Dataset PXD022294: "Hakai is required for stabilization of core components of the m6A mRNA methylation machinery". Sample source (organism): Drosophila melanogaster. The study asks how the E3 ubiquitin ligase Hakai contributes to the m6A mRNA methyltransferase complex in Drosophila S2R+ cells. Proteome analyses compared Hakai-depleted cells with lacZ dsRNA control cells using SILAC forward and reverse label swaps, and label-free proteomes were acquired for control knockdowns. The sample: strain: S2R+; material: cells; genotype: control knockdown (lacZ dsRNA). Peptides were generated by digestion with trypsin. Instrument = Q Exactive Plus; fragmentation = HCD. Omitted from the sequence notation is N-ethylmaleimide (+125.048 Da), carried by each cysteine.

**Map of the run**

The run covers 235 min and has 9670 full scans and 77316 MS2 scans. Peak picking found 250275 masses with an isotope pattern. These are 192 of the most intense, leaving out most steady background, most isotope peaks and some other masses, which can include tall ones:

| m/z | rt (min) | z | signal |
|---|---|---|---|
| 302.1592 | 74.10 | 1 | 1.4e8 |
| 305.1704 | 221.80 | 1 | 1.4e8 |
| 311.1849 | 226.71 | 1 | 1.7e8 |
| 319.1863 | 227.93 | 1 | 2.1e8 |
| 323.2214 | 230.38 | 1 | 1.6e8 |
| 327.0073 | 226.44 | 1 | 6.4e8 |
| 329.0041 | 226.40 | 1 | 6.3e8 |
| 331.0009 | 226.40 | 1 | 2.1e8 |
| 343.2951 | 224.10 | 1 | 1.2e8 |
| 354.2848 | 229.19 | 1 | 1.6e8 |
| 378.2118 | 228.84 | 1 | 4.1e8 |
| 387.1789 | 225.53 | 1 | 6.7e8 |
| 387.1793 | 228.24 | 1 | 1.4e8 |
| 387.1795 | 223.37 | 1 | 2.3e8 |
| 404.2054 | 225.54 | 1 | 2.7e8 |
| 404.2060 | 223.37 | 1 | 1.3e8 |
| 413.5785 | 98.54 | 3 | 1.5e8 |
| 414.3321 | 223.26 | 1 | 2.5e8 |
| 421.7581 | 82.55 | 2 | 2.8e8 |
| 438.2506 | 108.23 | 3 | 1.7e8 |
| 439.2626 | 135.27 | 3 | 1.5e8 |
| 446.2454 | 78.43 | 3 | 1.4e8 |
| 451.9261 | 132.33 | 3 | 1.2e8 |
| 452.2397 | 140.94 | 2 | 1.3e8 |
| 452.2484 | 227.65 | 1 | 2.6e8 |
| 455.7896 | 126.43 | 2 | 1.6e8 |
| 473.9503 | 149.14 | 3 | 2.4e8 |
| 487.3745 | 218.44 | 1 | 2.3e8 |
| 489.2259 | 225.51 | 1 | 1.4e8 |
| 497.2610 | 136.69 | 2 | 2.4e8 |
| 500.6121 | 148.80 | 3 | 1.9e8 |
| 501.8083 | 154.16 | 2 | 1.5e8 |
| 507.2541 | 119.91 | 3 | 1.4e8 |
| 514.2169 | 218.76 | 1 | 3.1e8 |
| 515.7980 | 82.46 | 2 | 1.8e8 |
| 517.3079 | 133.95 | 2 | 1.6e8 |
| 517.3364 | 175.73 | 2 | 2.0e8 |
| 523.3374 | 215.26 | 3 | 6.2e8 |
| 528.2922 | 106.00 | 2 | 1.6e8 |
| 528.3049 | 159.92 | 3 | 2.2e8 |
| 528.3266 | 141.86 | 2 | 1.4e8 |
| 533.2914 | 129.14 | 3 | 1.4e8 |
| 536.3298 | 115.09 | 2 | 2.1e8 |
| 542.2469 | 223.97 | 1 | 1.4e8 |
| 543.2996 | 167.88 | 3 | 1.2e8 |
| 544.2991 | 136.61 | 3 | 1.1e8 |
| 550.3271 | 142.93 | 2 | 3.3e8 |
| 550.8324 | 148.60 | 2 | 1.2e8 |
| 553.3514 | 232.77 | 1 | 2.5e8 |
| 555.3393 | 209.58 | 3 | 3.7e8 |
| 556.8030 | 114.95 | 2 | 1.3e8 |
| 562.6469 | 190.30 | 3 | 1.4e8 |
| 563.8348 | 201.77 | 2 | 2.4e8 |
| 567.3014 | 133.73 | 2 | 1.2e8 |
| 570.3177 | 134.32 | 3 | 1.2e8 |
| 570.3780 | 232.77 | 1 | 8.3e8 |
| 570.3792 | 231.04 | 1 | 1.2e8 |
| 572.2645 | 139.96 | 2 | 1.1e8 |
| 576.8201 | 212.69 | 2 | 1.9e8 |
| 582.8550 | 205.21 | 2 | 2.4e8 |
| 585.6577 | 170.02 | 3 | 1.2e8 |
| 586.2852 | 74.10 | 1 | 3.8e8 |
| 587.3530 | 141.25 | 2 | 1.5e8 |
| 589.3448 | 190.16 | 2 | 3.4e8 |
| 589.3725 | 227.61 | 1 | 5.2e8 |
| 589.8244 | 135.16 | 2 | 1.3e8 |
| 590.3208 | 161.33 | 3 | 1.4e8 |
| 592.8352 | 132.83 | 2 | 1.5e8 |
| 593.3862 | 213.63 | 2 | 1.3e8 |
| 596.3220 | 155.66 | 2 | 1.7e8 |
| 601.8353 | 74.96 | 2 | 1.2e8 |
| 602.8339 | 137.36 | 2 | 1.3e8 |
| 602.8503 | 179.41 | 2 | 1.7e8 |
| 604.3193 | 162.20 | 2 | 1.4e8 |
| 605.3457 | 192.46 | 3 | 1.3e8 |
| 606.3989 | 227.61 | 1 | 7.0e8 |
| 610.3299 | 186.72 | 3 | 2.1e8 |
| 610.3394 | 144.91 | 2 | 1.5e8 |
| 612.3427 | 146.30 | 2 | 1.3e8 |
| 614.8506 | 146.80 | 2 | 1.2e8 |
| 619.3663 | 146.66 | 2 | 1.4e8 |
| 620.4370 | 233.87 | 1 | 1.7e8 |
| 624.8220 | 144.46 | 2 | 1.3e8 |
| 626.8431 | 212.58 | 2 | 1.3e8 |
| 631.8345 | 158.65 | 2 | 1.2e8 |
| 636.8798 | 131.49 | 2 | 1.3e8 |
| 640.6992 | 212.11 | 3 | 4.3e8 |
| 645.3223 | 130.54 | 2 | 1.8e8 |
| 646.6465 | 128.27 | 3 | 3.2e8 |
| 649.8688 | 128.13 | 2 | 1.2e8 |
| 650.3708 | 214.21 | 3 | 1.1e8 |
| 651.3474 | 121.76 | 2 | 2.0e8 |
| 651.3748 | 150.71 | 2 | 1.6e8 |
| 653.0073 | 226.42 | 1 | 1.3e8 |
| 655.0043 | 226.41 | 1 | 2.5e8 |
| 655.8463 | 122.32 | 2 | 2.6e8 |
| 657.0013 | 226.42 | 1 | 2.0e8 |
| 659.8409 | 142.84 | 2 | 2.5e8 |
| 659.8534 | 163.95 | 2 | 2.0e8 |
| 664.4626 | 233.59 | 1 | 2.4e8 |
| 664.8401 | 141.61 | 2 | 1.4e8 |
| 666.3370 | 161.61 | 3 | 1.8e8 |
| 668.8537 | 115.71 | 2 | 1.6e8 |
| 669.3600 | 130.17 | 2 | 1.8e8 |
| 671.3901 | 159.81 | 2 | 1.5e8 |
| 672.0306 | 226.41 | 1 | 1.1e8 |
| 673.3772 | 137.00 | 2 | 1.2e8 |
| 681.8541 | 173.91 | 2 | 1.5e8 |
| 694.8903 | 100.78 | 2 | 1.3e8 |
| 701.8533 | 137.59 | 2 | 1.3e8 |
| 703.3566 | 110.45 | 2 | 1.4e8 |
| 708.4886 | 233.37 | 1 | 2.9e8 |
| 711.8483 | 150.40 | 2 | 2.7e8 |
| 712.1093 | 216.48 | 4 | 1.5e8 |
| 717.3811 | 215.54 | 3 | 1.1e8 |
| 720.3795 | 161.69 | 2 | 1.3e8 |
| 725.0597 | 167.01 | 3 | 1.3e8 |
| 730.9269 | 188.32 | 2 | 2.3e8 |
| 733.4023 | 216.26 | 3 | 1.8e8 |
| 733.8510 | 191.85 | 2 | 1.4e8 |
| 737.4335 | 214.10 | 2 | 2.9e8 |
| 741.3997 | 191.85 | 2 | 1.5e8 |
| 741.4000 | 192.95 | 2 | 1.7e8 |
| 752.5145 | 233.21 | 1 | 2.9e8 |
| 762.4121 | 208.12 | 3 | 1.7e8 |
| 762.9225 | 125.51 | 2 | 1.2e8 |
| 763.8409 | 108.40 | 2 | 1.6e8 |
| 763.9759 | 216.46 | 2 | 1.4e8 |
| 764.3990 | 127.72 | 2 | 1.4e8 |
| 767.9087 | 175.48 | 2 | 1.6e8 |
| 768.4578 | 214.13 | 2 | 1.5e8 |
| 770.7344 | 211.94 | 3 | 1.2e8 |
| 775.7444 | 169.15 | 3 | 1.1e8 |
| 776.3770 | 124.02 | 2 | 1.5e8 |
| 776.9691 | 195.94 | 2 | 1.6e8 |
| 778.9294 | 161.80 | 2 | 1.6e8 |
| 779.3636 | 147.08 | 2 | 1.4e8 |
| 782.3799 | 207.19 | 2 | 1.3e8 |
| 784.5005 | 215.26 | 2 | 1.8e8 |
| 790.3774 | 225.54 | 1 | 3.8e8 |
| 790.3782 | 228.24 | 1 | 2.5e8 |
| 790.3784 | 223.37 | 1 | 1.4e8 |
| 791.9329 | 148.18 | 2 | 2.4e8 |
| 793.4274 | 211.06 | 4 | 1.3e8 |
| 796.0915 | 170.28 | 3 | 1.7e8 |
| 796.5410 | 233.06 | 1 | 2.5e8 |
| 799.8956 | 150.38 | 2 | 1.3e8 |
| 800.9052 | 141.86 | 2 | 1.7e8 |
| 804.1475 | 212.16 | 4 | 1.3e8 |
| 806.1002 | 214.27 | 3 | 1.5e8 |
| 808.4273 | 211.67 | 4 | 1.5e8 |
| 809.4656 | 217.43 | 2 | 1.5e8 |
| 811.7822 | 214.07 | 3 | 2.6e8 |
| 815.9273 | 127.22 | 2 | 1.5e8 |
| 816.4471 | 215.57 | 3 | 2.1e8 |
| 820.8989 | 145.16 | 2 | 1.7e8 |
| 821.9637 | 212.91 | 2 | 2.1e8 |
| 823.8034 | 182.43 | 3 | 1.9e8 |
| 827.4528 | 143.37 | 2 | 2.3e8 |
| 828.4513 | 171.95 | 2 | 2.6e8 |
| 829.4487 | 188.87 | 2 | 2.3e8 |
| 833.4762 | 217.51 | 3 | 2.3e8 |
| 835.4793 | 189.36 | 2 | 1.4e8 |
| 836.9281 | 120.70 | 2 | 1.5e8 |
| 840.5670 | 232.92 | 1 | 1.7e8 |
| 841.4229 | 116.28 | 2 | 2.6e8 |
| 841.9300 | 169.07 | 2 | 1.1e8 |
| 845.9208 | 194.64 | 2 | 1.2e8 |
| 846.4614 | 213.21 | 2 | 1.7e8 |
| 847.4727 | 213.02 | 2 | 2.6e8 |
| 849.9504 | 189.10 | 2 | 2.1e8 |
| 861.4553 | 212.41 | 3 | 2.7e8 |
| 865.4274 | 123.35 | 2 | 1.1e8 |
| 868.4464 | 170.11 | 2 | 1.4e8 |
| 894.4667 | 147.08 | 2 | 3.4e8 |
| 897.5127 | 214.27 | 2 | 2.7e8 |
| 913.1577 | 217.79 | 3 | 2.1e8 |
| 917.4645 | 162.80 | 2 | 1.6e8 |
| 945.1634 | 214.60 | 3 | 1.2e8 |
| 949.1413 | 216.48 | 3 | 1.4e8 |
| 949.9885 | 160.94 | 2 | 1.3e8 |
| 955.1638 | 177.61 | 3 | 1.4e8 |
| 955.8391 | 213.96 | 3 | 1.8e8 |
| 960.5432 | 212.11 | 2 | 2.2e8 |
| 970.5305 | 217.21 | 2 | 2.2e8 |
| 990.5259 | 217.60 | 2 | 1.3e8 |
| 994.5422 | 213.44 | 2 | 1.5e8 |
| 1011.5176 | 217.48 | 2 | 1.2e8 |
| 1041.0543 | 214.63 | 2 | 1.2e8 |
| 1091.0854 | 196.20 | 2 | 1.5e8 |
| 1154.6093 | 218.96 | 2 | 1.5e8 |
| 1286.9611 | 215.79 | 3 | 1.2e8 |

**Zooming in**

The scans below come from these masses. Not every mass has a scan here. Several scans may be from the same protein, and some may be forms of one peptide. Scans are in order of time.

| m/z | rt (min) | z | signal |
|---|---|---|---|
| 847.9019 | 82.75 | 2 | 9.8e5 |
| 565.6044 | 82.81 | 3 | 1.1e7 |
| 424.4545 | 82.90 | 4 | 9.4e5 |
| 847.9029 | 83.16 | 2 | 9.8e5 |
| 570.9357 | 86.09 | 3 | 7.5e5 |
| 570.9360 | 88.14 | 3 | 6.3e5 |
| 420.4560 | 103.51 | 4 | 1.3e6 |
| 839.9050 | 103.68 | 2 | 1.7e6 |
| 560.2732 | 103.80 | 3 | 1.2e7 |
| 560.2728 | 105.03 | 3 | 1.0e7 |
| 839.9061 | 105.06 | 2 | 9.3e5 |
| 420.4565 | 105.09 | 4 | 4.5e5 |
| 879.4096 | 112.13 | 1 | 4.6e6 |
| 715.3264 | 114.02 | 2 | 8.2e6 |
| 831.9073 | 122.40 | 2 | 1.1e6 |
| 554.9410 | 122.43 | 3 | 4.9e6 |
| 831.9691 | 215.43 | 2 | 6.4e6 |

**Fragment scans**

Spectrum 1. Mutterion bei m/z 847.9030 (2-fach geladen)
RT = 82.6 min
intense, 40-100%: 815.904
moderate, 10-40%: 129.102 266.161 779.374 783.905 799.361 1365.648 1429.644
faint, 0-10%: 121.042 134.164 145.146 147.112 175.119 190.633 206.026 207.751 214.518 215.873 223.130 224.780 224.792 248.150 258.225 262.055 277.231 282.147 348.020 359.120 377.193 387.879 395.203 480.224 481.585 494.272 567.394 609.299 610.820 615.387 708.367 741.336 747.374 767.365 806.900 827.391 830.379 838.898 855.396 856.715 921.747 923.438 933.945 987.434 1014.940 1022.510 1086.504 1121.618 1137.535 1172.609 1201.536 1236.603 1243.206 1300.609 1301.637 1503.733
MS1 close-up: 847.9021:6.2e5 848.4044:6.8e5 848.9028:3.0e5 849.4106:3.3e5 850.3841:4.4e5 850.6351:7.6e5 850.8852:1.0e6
Peaks accounted for: [(175.119, "y1"), (480.224, "y4"), (741.336, "y6"), (987.434, "y8"), (1086.504, "y9"), (1201.536, "y10"), (1300.609, "y11"), (1429.644, "y12"), (779.374, "y13 2+"), (266.161, "b2"), (395.203, "b3"), (494.272, "b4"), (609.299, "b5"), (708.367, "b6"), (855.396, "b7"), (923.438, "y8-CH4SO"), (1022.510, "y9-CH4SO"), (1137.535, "y10-CH4SO"), (1236.603, "y11-CH4SO"), (1365.648, "y12-CH4SO"), (747.374, "y13-CH4SO 2+"), (248.150, "b2-H2O"), (377.193, "b3-H2O"), (815.904, "p-CH4SO 2+"), (838.898, "p-H2O 2+")]
Call: HKEVDVM(ox)VNFASM(ox)R
Match probability: 99%
Protein: ATP-citrate synthase (Acly, Q7KN85)

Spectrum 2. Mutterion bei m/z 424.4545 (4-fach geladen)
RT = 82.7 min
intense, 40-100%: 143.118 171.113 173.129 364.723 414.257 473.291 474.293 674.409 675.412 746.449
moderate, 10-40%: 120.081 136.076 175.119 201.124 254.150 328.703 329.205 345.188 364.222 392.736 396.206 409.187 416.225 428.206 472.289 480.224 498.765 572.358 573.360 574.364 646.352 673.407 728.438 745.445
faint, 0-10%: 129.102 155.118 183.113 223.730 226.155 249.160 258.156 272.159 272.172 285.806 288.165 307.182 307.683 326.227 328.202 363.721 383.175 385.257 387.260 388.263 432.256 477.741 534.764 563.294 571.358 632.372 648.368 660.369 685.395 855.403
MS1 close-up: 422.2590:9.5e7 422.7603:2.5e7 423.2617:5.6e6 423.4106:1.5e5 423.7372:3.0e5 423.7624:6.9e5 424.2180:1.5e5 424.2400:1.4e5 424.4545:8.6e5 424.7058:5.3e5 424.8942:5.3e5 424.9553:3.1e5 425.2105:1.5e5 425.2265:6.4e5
Same neutral mass as scan 1, in a different charge state and at about the same time. Recurring here: scan 1's b7, y1 and y4.
Peaks accounted for: [(175.119, "y1"), (409.187, "y3"), (480.224, "y4"), (855.403, "b7"), (428.206, "b7 2+"), (285.806, "b7 3+"), (477.741, "b8 2+"), (534.764, "b9 2+"), (258.156, "y2-CH4SO"), (345.188, "y3-CH4SO"), (416.225, "y4-CH4SO"), (563.294, "y5-CH4SO"), (120.081, "imm. F")]
Call: HKEVDVM(ox)VNFASM(ox)R
Match probability: 90%
Protein: ATP-citrate synthase (Acly, Q7KN85)

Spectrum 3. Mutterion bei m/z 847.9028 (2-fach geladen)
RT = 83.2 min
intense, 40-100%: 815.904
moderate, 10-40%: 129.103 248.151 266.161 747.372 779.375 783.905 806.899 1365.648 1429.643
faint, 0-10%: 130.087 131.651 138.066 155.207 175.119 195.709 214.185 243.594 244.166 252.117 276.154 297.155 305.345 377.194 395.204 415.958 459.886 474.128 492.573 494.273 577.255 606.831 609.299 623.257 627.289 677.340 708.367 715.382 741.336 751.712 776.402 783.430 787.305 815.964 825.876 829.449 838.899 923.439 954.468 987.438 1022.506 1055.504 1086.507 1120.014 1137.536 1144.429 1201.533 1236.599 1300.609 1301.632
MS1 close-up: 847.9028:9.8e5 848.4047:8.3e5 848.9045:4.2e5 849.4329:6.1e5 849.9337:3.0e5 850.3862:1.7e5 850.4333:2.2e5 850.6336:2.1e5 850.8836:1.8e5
Same precursor as scan 1. Shared peaks include that scan's y1, y6, y8, y9, y10, y11, y12 and y13 2+.
Peaks accounted for: [(175.119, "y1"), (627.289, "y5"), (741.336, "y6"), (987.438, "y8"), (1086.507, "y9"), (1201.533, "y10"), (1300.609, "y11"), (1429.643, "y12"), (779.375, "y13 2+"), (266.161, "b2"), (395.204, "b3"), (494.273, "b4"), (609.299, "b5"), (708.367, "b6"), (954.468, "b8"), (677.340, "y6-CH4SO"), (776.402, "y7-CH4SO"), (923.439, "y8-CH4SO"), (1022.506, "y9-CH4SO"), (1137.536, "y10-CH4SO"), (1236.599, "y11-CH4SO"), (1365.648, "y12-CH4SO"), (747.372, "y13-CH4SO 2+"), (248.151, "b2-H2O"), (377.194, "b3-H2O"), (815.904, "p-CH4SO 2+"), (838.899, "p-H2O 2+")]
Call: HKEVDVM(ox)VNFASM(ox)R
Match probability: 99%
Protein: ATP-citrate synthase (Acly, Q7KN85)

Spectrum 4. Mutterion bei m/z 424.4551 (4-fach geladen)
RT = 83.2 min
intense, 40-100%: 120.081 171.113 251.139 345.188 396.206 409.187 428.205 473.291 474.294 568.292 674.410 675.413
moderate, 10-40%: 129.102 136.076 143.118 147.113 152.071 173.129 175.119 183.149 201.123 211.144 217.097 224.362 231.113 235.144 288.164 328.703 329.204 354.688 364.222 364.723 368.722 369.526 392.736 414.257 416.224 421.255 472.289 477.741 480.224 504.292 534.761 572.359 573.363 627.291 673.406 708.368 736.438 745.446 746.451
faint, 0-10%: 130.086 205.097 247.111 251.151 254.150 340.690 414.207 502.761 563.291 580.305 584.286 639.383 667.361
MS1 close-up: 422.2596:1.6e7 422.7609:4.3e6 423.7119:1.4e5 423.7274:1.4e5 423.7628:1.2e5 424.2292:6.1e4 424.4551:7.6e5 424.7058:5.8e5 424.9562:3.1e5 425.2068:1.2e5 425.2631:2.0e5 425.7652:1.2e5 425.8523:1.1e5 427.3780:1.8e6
Same neutral mass as scan 1, in a different charge state. The peaks in common include scan 1's b6, y1 and y4.
Peaks accounted for: [(175.119, "y1"), (409.187, "y3"), (205.097, "y3 2+"), (480.224, "y4"), (627.291, "y5"), (708.368, "b6"), (354.688, "b6 2+"), (428.205, "b7 2+"), (477.741, "b8 2+"), (534.761, "b9 2+"), (345.188, "y3-CH4SO"), (416.224, "y4-CH4SO"), (563.291, "y5-CH4SO"), (120.081, "imm. F")]
Call: HKEVDVM(ox)VNFASM(ox)R
Match probability: 99%
Protein: ATP-citrate synthase (Acly, Q7KN85)

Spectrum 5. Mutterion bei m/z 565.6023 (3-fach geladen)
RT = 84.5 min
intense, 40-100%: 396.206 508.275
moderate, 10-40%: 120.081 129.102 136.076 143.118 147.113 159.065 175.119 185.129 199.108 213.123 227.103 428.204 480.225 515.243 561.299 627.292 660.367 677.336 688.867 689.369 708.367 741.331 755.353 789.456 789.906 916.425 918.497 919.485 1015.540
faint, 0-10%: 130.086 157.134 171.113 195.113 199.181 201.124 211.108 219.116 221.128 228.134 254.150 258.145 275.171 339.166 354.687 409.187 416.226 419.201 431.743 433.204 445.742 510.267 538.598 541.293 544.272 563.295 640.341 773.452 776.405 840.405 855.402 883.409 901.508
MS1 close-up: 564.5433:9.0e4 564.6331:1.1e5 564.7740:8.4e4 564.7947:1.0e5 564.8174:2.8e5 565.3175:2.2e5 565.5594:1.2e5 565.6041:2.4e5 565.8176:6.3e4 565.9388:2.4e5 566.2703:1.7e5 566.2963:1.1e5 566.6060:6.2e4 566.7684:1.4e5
Same neutral mass as scan 2, in a different charge state, but 2 min later. The peaks in common include scan 2's b7, b7 2+, y1, y3 and y4.
Peaks accounted for: [(175.119, "y1"), (409.187, "y3"), (480.225, "y4"), (627.292, "y5"), (741.331, "y6"), (840.405, "y7"), (708.367, "b6"), (354.687, "b6 2+"), (855.402, "b7"), (428.204, "b7 2+"), (416.226, "y4-CH4SO"), (563.295, "y5-CH4SO"), (677.336, "y6-CH4SO"), (776.405, "y7-CH4SO"), (419.201, "b7-H2O 2+"), (544.272, "p-CH4SO 3+"), (120.081, "imm. F")]
Call: HKEVDVM(ox)VNFASM(ox)R
Match probability: 98%
Protein: ATP-citrate synthase (Acly, Q7KN85)

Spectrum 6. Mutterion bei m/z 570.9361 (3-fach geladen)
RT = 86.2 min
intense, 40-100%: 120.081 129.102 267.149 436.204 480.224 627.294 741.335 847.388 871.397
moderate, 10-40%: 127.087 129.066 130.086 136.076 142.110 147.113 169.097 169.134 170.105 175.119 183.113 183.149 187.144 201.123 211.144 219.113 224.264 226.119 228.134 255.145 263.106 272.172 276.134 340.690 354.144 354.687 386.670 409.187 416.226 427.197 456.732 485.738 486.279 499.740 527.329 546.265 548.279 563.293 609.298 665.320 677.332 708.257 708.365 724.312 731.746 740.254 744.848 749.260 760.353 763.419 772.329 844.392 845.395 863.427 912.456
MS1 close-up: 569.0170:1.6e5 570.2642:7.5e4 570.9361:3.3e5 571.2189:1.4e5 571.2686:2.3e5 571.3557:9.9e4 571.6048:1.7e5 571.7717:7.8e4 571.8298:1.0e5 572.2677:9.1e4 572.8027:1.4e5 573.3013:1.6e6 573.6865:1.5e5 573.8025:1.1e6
Relative to scan 1, this peptide measures about 16.00 Da heavier. Shared peaks include that scan's b5, b6, y1, y4 and y6. Moved by the same mass: scan 1's b7 to 871.397.
Peaks accounted for: [(175.119, "y1"), (409.187, "y3"), (480.224, "y4"), (627.294, "y5"), (741.335, "y6"), (609.298, "b5"), (708.365, "b6"), (354.687, "b6 2+"), (871.397, "b7"), (436.204, "b7 2+"), (485.738, "b8 2+"), (416.226, "y4-CH4SO"), (563.293, "y5-CH4SO"), (677.332, "y6-CH4SO"), (724.312, "y6-NH3"), (427.197, "b7-H2O 2+"), (120.081, "imm. F")]
Call: HKEVDVM(diox)VNFASM(ox)R
Match probability: 90%
Protein: ATP-citrate synthase (Acly, Q7KN85)

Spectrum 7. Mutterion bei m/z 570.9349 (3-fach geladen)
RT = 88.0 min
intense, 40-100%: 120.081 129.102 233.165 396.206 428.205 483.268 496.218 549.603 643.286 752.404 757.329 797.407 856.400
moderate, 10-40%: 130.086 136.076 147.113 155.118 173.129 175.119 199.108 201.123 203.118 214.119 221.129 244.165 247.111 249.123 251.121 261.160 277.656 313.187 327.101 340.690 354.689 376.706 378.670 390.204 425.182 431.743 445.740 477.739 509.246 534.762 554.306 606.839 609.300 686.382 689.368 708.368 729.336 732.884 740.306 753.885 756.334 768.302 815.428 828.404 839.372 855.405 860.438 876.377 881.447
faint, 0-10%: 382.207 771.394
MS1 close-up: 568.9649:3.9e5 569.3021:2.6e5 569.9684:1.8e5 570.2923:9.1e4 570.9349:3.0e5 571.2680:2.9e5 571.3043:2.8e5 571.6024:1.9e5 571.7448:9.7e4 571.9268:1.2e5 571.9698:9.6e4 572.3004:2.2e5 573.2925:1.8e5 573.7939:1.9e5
Same precursor as scan 6, but 2 min later. A modification may sit on another residue here, which would move the fragments between the two sites. The peaks in common include scan 6's b5, b6, b6 2+ and y1.
Peaks accounted for: [(175.119, "y1"), (425.182, "y3"), (496.218, "y4"), (643.286, "y5"), (757.329, "y6"), (856.400, "y7"), (609.300, "b5"), (708.368, "b6"), (354.689, "b6 2+"), (855.405, "b7"), (428.205, "b7 2+"), (477.739, "b8 2+"), (534.762, "b9 2+"), (740.306, "y6-NH3"), (839.372, "y7-NH3"), (549.603, "p-CH4SO 3+"), (120.081, "imm. F")]
Call: HKEVDVM(ox)VNFASM(diox)R
Match probability: 90%
Protein: ATP-citrate synthase (Acly, Q7KN85)

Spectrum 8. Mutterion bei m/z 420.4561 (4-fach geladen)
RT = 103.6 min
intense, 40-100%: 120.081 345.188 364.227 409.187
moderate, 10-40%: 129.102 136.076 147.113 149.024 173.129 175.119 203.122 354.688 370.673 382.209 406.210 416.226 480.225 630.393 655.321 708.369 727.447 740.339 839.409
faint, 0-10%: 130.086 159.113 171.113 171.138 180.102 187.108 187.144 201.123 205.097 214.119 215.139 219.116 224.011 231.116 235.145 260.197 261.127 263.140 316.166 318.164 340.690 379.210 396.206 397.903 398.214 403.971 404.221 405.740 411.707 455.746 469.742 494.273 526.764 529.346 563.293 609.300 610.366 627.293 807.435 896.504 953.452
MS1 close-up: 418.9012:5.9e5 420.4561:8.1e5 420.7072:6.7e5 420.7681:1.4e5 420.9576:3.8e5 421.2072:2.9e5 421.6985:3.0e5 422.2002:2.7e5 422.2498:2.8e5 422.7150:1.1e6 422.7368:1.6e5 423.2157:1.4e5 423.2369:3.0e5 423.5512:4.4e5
Against scan 5, the neutral mass is about 15.99 Da lighter. Shared peaks include scan 5's b6, b6 2+, y1, y3, y4 and y5. Moved by the same mass: scan 5's b7 to 839.409.
Peaks accounted for: [(175.119, "y1"), (409.187, "y3"), (205.097, "y3 2+"), (480.225, "y4"), (627.293, "y5"), (494.273, "b4"), (609.300, "b5"), (708.369, "b6"), (354.688, "b6 2+"), (839.409, "b7"), (469.742, "b8 2+"), (526.764, "b9 2+"), (345.188, "y3-CH4SO"), (416.226, "y4-CH4SO"), (563.293, "y5-CH4SO"), (120.081, "imm. F")]
Call: HKEVDVMVNFASM(ox)R
Match probability: 99%
Protein: ATP-citrate synthase (Acly, Q7KN85)

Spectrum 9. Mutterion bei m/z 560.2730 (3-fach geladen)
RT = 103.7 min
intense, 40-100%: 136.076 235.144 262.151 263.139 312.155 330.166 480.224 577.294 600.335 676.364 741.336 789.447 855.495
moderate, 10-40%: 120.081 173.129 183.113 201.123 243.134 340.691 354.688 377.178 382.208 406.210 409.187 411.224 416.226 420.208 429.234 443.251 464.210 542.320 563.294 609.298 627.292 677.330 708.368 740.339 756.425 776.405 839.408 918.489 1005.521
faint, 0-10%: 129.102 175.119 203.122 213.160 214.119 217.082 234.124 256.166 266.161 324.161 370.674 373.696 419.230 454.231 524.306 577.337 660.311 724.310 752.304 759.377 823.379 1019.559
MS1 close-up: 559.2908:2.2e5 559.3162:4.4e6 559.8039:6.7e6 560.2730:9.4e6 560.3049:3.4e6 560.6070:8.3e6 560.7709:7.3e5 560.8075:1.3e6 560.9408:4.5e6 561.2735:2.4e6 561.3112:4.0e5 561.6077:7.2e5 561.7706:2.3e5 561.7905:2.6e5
The same neutral mass as scan 8, in a different charge state and at about the same time. Recurring here: that scan's b5, b6, b6 2+, b7, y1, y3, y4 and y5.
Peaks accounted for: [(175.119, "y1"), (409.187, "y3"), (480.224, "y4"), (627.292, "y5"), (741.336, "y6"), (266.161, "b2"), (609.298, "b5"), (708.368, "b6"), (354.688, "b6 2+"), (839.408, "b7"), (420.208, "b7 2+"), (416.226, "y4-CH4SO"), (563.294, "y5-CH4SO"), (724.310, "y6-NH3"), (776.405, "y7-CH4SO"), (823.379, "y7-NH3"), (120.081, "imm. F")]
Call: HKEVDVMVNFASM(ox)R
Match probability: 99%
Protein: ATP-citrate synthase (Acly, Q7KN85)
Another precursor seems to contribute: LSELVLSDSR/2 at m/z 559.80, with b2 201.123, y2 262.151, b3 330.166, y3 377.178, b4 443.251, y4 464.210, b5 542.320, y5 577.294, y6 676.364, y7 789.447, y8 918.489, y9 1005.521

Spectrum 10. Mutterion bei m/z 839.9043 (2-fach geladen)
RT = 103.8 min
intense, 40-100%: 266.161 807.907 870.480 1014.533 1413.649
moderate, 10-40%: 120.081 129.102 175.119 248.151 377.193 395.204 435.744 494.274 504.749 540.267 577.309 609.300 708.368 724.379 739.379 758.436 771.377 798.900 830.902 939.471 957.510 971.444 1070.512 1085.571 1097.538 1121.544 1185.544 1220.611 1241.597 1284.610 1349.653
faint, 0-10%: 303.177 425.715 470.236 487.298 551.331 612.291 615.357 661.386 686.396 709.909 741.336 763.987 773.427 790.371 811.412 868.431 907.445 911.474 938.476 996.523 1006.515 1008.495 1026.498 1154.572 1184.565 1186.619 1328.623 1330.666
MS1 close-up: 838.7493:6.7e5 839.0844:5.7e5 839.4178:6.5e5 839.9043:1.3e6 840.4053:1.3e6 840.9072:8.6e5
Same neutral mass as scan 8, at another charge and at about the same time. Shared peaks include that scan's b4, b5, b6 and y1.
Peaks accounted for: [(175.119, "y1"), (741.336, "y6"), (971.444, "y8"), (1070.512, "y9"), (1185.544, "y10"), (1284.610, "y11"), (1413.649, "y12"), (771.377, "y13 2+"), (266.161, "b2"), (395.204, "b3"), (494.274, "b4"), (609.300, "b5"), (708.368, "b6"), (938.476, "b8"), (907.445, "y8-CH4SO"), (1006.515, "y9-CH4SO"), (1121.544, "y10-CH4SO"), (1220.611, "y11-CH4SO"), (1349.653, "y12-CH4SO"), (739.379, "y13-CH4SO 2+"), (248.151, "b2-H2O"), (377.193, "b3-H2O"), (807.907, "p-CH4SO 2+"), (830.902, "p-H2O 2+"), (120.081, "imm. F")]
Call: HKEVDVMVNFASM(ox)R
Match probability: 98%
Protein: ATP-citrate synthase (Acly, Q7KN85)
Another precursor seems to contribute: RYSAVFSGASASGSTAGSPSAQALQR/3 at m/z 838.75, with y2 303.177, y4 487.298, b5 577.309, y5 615.357, y6 686.396, b6 724.379, y7 773.427, b7 811.412, b8 868.431, y8 870.480, b9 939.471, y9 957.510, y10 1014.533, b10 1026.498, y11 1085.571, b11 1097.538, b12 1184.565, y12 1186.619, b13 1241.597, b14 1328.623, y14 1330.666

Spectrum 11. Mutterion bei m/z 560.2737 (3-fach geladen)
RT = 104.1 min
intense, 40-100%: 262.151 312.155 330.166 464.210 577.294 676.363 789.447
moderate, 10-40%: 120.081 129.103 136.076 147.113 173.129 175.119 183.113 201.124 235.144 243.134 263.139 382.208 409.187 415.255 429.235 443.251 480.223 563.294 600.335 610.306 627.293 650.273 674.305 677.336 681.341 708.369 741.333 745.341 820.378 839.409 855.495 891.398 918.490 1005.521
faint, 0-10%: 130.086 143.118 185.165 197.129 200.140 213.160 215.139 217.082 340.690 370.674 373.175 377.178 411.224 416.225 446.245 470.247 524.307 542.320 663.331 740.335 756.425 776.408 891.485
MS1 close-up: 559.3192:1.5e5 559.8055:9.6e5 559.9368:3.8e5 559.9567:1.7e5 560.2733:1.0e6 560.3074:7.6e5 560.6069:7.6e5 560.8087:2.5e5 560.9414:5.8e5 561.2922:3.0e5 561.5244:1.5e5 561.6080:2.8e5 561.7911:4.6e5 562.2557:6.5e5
The same precursor as scan 9 and at about the same time. Shared peaks include scan 9's b6, b7, y1, y3, y4, y5 and y6.
Peaks accounted for: [(175.119, "y1"), (409.187, "y3"), (480.223, "y4"), (627.293, "y5"), (741.333, "y6"), (708.369, "b6"), (839.409, "b7"), (416.225, "y4-CH4SO"), (563.294, "y5-CH4SO"), (677.336, "y6-CH4SO"), (776.408, "y7-CH4SO"), (120.081, "imm. F")]
Call: HKEVDVMVNFASM(ox)R
Match probability: 90%
Protein: ATP-citrate synthase (Acly, Q7KN85)
Another precursor seems to contribute: LSELVLSDSR/2 at m/z 559.80, with b2 201.124, y2 262.151, b3 330.166, y3 377.178, b4 443.251, y4 464.210, b5 542.320, y5 577.294, y6 676.363, y7 789.447, y8 918.490, y9 1005.521

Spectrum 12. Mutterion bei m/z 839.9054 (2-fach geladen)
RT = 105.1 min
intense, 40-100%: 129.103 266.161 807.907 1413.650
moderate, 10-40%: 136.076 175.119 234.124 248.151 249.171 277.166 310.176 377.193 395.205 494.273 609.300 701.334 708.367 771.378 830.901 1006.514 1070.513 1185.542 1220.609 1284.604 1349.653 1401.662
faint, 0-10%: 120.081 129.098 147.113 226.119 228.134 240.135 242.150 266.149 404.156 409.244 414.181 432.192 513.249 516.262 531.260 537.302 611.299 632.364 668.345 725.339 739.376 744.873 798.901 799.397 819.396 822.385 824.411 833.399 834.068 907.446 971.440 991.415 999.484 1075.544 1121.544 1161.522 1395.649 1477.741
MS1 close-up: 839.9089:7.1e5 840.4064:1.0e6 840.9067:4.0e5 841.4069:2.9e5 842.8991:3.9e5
The same neutral mass as scan 9, at another charge. A modification may sit on another residue here, which would move the fragments between the two sites. Recurring here: that scan's b2, b5, b6 and y1.
Peaks accounted for: [(175.119, "y1"), (611.299, "y5"), (725.339, "y6"), (824.411, "y7"), (971.440, "y8"), (1070.513, "y9"), (1185.542, "y10"), (1284.604, "y11"), (1413.650, "y12"), (771.378, "y13 2+"), (266.161, "b2"), (395.205, "b3"), (494.273, "b4"), (609.300, "b5"), (708.367, "b6"), (907.446, "y8-CH4SO"), (1006.514, "y9-CH4SO"), (1121.544, "y10-CH4SO"), (1220.609, "y11-CH4SO"), (1349.653, "y12-CH4SO"), (1395.649, "y12-H2O"), (1477.741, "y13-CH4SO"), (739.376, "y13-CH4SO 2+"), (248.151, "b2-H2O"), (377.193, "b3-H2O"), (807.907, "p-CH4SO 2+"), (830.901, "p-H2O 2+"), (120.081, "imm. F")]
Call: HKEVDVM(ox)VNFASMR
Match probability: 99%
Protein: ATP-citrate synthase (Acly, Q7KN85)

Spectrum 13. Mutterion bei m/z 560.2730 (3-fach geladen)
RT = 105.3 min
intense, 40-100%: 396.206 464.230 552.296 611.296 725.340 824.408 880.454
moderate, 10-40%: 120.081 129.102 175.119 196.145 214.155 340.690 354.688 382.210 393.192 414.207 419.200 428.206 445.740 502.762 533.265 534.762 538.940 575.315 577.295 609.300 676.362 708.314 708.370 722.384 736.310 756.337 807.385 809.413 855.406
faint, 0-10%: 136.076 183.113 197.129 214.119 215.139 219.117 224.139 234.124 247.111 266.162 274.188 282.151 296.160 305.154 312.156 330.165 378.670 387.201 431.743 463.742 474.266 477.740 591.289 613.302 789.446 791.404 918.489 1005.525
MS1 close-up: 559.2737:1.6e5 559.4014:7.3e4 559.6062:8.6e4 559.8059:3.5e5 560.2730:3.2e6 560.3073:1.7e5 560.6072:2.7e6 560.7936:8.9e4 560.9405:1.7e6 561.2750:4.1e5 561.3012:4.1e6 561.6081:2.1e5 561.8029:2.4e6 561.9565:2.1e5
Same precursor as scan 9, but 2 min later. A modification may sit on another residue here, which would move the fragments between the two sites. Shared peaks include scan 9's b2, b5, b6, b6 2+ and y1.
Peaks accounted for: [(175.119, "y1"), (393.192, "y3"), (464.230, "y4"), (611.296, "y5"), (725.340, "y6"), (824.408, "y7"), (266.162, "b2"), (609.300, "b5"), (305.154, "b5 2+"), (708.370, "b6"), (354.688, "b6 2+"), (855.406, "b7"), (428.206, "b7 2+"), (477.740, "b8 2+"), (534.762, "b9 2+"), (708.314, "y6-NH3"), (807.385, "y7-NH3"), (591.289, "b5-H2O"), (791.404, "b7-CH4SO"), (419.200, "b7-H2O 2+"), (538.940, "p-CH4SO 3+"), (214.119, "int VN"), (219.117, "int VM(ox)-CO"), (247.111, "int VM(ox)"), (120.081, "imm. F")]
Call: HKEVDVM(ox)VNFASMR
Match probability: 99%
Protein: ATP-citrate synthase (Acly, Q7KN85)

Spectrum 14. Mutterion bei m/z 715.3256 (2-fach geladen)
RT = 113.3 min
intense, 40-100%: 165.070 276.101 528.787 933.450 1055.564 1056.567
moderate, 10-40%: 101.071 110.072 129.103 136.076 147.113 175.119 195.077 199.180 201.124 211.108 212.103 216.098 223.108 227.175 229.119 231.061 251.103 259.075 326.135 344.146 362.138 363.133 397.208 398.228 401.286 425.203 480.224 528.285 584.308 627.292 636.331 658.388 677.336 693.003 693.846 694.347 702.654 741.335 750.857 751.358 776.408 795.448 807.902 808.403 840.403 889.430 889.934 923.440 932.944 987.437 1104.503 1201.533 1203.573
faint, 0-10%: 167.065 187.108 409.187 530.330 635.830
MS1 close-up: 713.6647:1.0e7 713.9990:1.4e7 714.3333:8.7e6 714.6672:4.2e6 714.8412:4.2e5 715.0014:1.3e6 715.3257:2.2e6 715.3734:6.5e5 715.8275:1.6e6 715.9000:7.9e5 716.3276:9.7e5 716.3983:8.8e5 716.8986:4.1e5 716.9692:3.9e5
Compared with scan 8, the neutral mass is about 249.16 Da lighter. The peaks in common include scan 8's y1, y3, y4 and y5.
Peaks accounted for: [(175.119, "y1"), (409.187, "y3"), (480.224, "y4"), (627.292, "y5"), (741.335, "y6"), (840.403, "y7"), (987.437, "y8"), (1201.533, "y10"), (229.119, "b2"), (344.146, "b3"), (677.336, "y6-CH4SO"), (776.408, "y7-CH4SO"), (923.440, "y8-CH4SO"), (211.108, "b2-H2O"), (326.135, "b3-H2O"), (425.203, "b4-H2O"), (201.124, "a2")]
Call: EVDVM(ox)VNFASM(ox)R
Match probability: 99%
Protein: ATP-citrate synthase (Acly, Q7KN85)

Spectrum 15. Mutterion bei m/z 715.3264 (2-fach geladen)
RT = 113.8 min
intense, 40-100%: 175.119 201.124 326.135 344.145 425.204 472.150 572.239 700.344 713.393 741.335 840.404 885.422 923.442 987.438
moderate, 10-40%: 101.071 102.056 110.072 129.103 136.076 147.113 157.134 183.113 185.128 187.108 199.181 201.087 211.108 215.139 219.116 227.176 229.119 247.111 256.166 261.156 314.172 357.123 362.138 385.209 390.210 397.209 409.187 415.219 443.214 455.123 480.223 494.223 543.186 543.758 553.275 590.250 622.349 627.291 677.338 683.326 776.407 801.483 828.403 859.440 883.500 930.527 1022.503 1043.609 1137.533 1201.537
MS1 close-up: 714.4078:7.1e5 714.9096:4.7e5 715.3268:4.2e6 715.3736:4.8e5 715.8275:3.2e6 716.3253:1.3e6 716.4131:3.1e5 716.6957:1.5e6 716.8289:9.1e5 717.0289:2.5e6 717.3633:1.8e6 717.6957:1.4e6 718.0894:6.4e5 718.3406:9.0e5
Same precursor as scan 14 and at about the same time. Recurring here: scan 14's y1, y3, y4, y5, y6, y7, y8 and y10.
Peaks accounted for: [(175.119, "y1"), (409.187, "y3"), (480.223, "y4"), (627.291, "y5"), (741.335, "y6"), (840.404, "y7"), (987.438, "y8"), (494.223, "y8 2+"), (543.758, "y9 2+"), (1201.537, "y10"), (229.119, "b2"), (344.145, "b3"), (443.214, "b4"), (590.250, "b5"), (677.338, "y6-CH4SO"), (776.407, "y7-CH4SO"), (923.442, "y8-CH4SO"), (1022.503, "y9-CH4SO"), (1137.533, "y10-CH4SO"), (211.108, "b2-H2O"), (326.135, "b3-H2O"), (425.204, "b4-H2O"), (572.239, "b5-H2O"), (102.056, "a1"), (201.124, "a2"), (415.219, "a4"), (683.326, "p-CH4SO 2+"), (219.116, "int VM(ox)-CO"), (247.111, "int VM(ox)"), (314.172, "int VDV"), (362.138, "int DVM(ox)")]
Call: EVDVM(ox)VNFASM(ox)R
Match probability: 99%
Protein: ATP-citrate synthase (Acly, Q7KN85)

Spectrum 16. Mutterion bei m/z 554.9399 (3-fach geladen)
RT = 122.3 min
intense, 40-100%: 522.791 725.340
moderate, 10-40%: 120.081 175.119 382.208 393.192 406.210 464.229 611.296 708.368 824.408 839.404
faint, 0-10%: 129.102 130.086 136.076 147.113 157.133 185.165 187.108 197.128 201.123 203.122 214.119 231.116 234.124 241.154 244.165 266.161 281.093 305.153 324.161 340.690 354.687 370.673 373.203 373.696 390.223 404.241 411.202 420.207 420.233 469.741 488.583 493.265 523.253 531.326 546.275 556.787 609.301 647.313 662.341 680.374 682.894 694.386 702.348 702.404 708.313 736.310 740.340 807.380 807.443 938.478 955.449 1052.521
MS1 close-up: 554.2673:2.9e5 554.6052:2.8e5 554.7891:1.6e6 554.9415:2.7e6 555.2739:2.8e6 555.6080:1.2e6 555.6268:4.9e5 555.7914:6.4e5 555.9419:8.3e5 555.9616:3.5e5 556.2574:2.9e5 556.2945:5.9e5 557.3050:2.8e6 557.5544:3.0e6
Compared with scan 10, this peptide measures about 16.00 Da lighter. Shared peaks include scan 10's b2, b5, b6, b8 and y1. Shifted by that mass: that scan's y6 to 725.340, y8 to 955.449.
Peaks accounted for: [(175.119, "y1"), (393.192, "y3"), (464.229, "y4"), (611.296, "y5"), (725.340, "y6"), (824.408, "y7"), (955.449, "y8"), (266.161, "b2"), (609.301, "b5"), (305.153, "b5 2+"), (708.368, "b6"), (354.687, "b6 2+"), (839.404, "b7"), (420.207, "b7 2+"), (938.478, "b8"), (469.741, "b8 2+"), (1052.521, "b9"), (708.313, "y6-NH3"), (807.380, "y7-NH3"), (411.202, "b7-H2O 2+"), (680.374, "a6"), (203.122, "int VM-CO"), (214.119, "int VN"), (231.116, "int VM"), (120.081, "imm. F")]
Call: HKEVDVMVNFASMR
Match probability: 99%
Protein: ATP-citrate synthase (Acly, Q7KN85)

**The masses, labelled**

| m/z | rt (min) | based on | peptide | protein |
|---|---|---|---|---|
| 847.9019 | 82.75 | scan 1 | HKEVDVM(ox)VNFASM(ox)R | Acly |
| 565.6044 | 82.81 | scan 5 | HKEVDVM(ox)VNFASM(ox)R | Acly |
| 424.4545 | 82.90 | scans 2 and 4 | HKEVDVM(ox)VNFASM(ox)R | Acly |
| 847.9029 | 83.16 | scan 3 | HKEVDVM(ox)VNFASM(ox)R | Acly |
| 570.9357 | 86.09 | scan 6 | HKEVDVM(diox)VNFASM(ox)R | Acly |
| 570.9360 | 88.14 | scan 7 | HKEVDVM(ox)VNFASM(diox)R | Acly |
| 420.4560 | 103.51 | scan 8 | HKEVDVMVNFASM(ox)R | Acly |
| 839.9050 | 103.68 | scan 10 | HKEVDVMVNFASM(ox)R | Acly |
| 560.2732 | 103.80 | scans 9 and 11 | HKEVDVMVNFASM(ox)R | Acly |
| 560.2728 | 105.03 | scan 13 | HKEVDVM(ox)VNFASMR | Acly |
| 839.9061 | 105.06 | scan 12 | HKEVDVM(ox)VNFASMR | Acly |
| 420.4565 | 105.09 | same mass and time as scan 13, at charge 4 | HKEVDVM(ox)VNFASMR | Acly |
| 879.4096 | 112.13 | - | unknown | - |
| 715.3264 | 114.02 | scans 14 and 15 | EVDVM(ox)VNFASM(ox)R | Acly |
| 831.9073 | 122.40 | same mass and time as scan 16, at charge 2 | HKEVDVMVNFASMR | Acly |
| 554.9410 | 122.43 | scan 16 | HKEVDVMVNFASMR | Acly |
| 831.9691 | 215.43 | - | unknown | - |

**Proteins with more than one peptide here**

- Scans 1, 2, 3, 4, 5, 6, 7, 8, 9, 10, 11, 12, 13, 14, 15 and 16: 2 peptides of ATP-citrate synthase (Acly, Q7KN85). These scans cover residues 575-588 of its 1112 residues.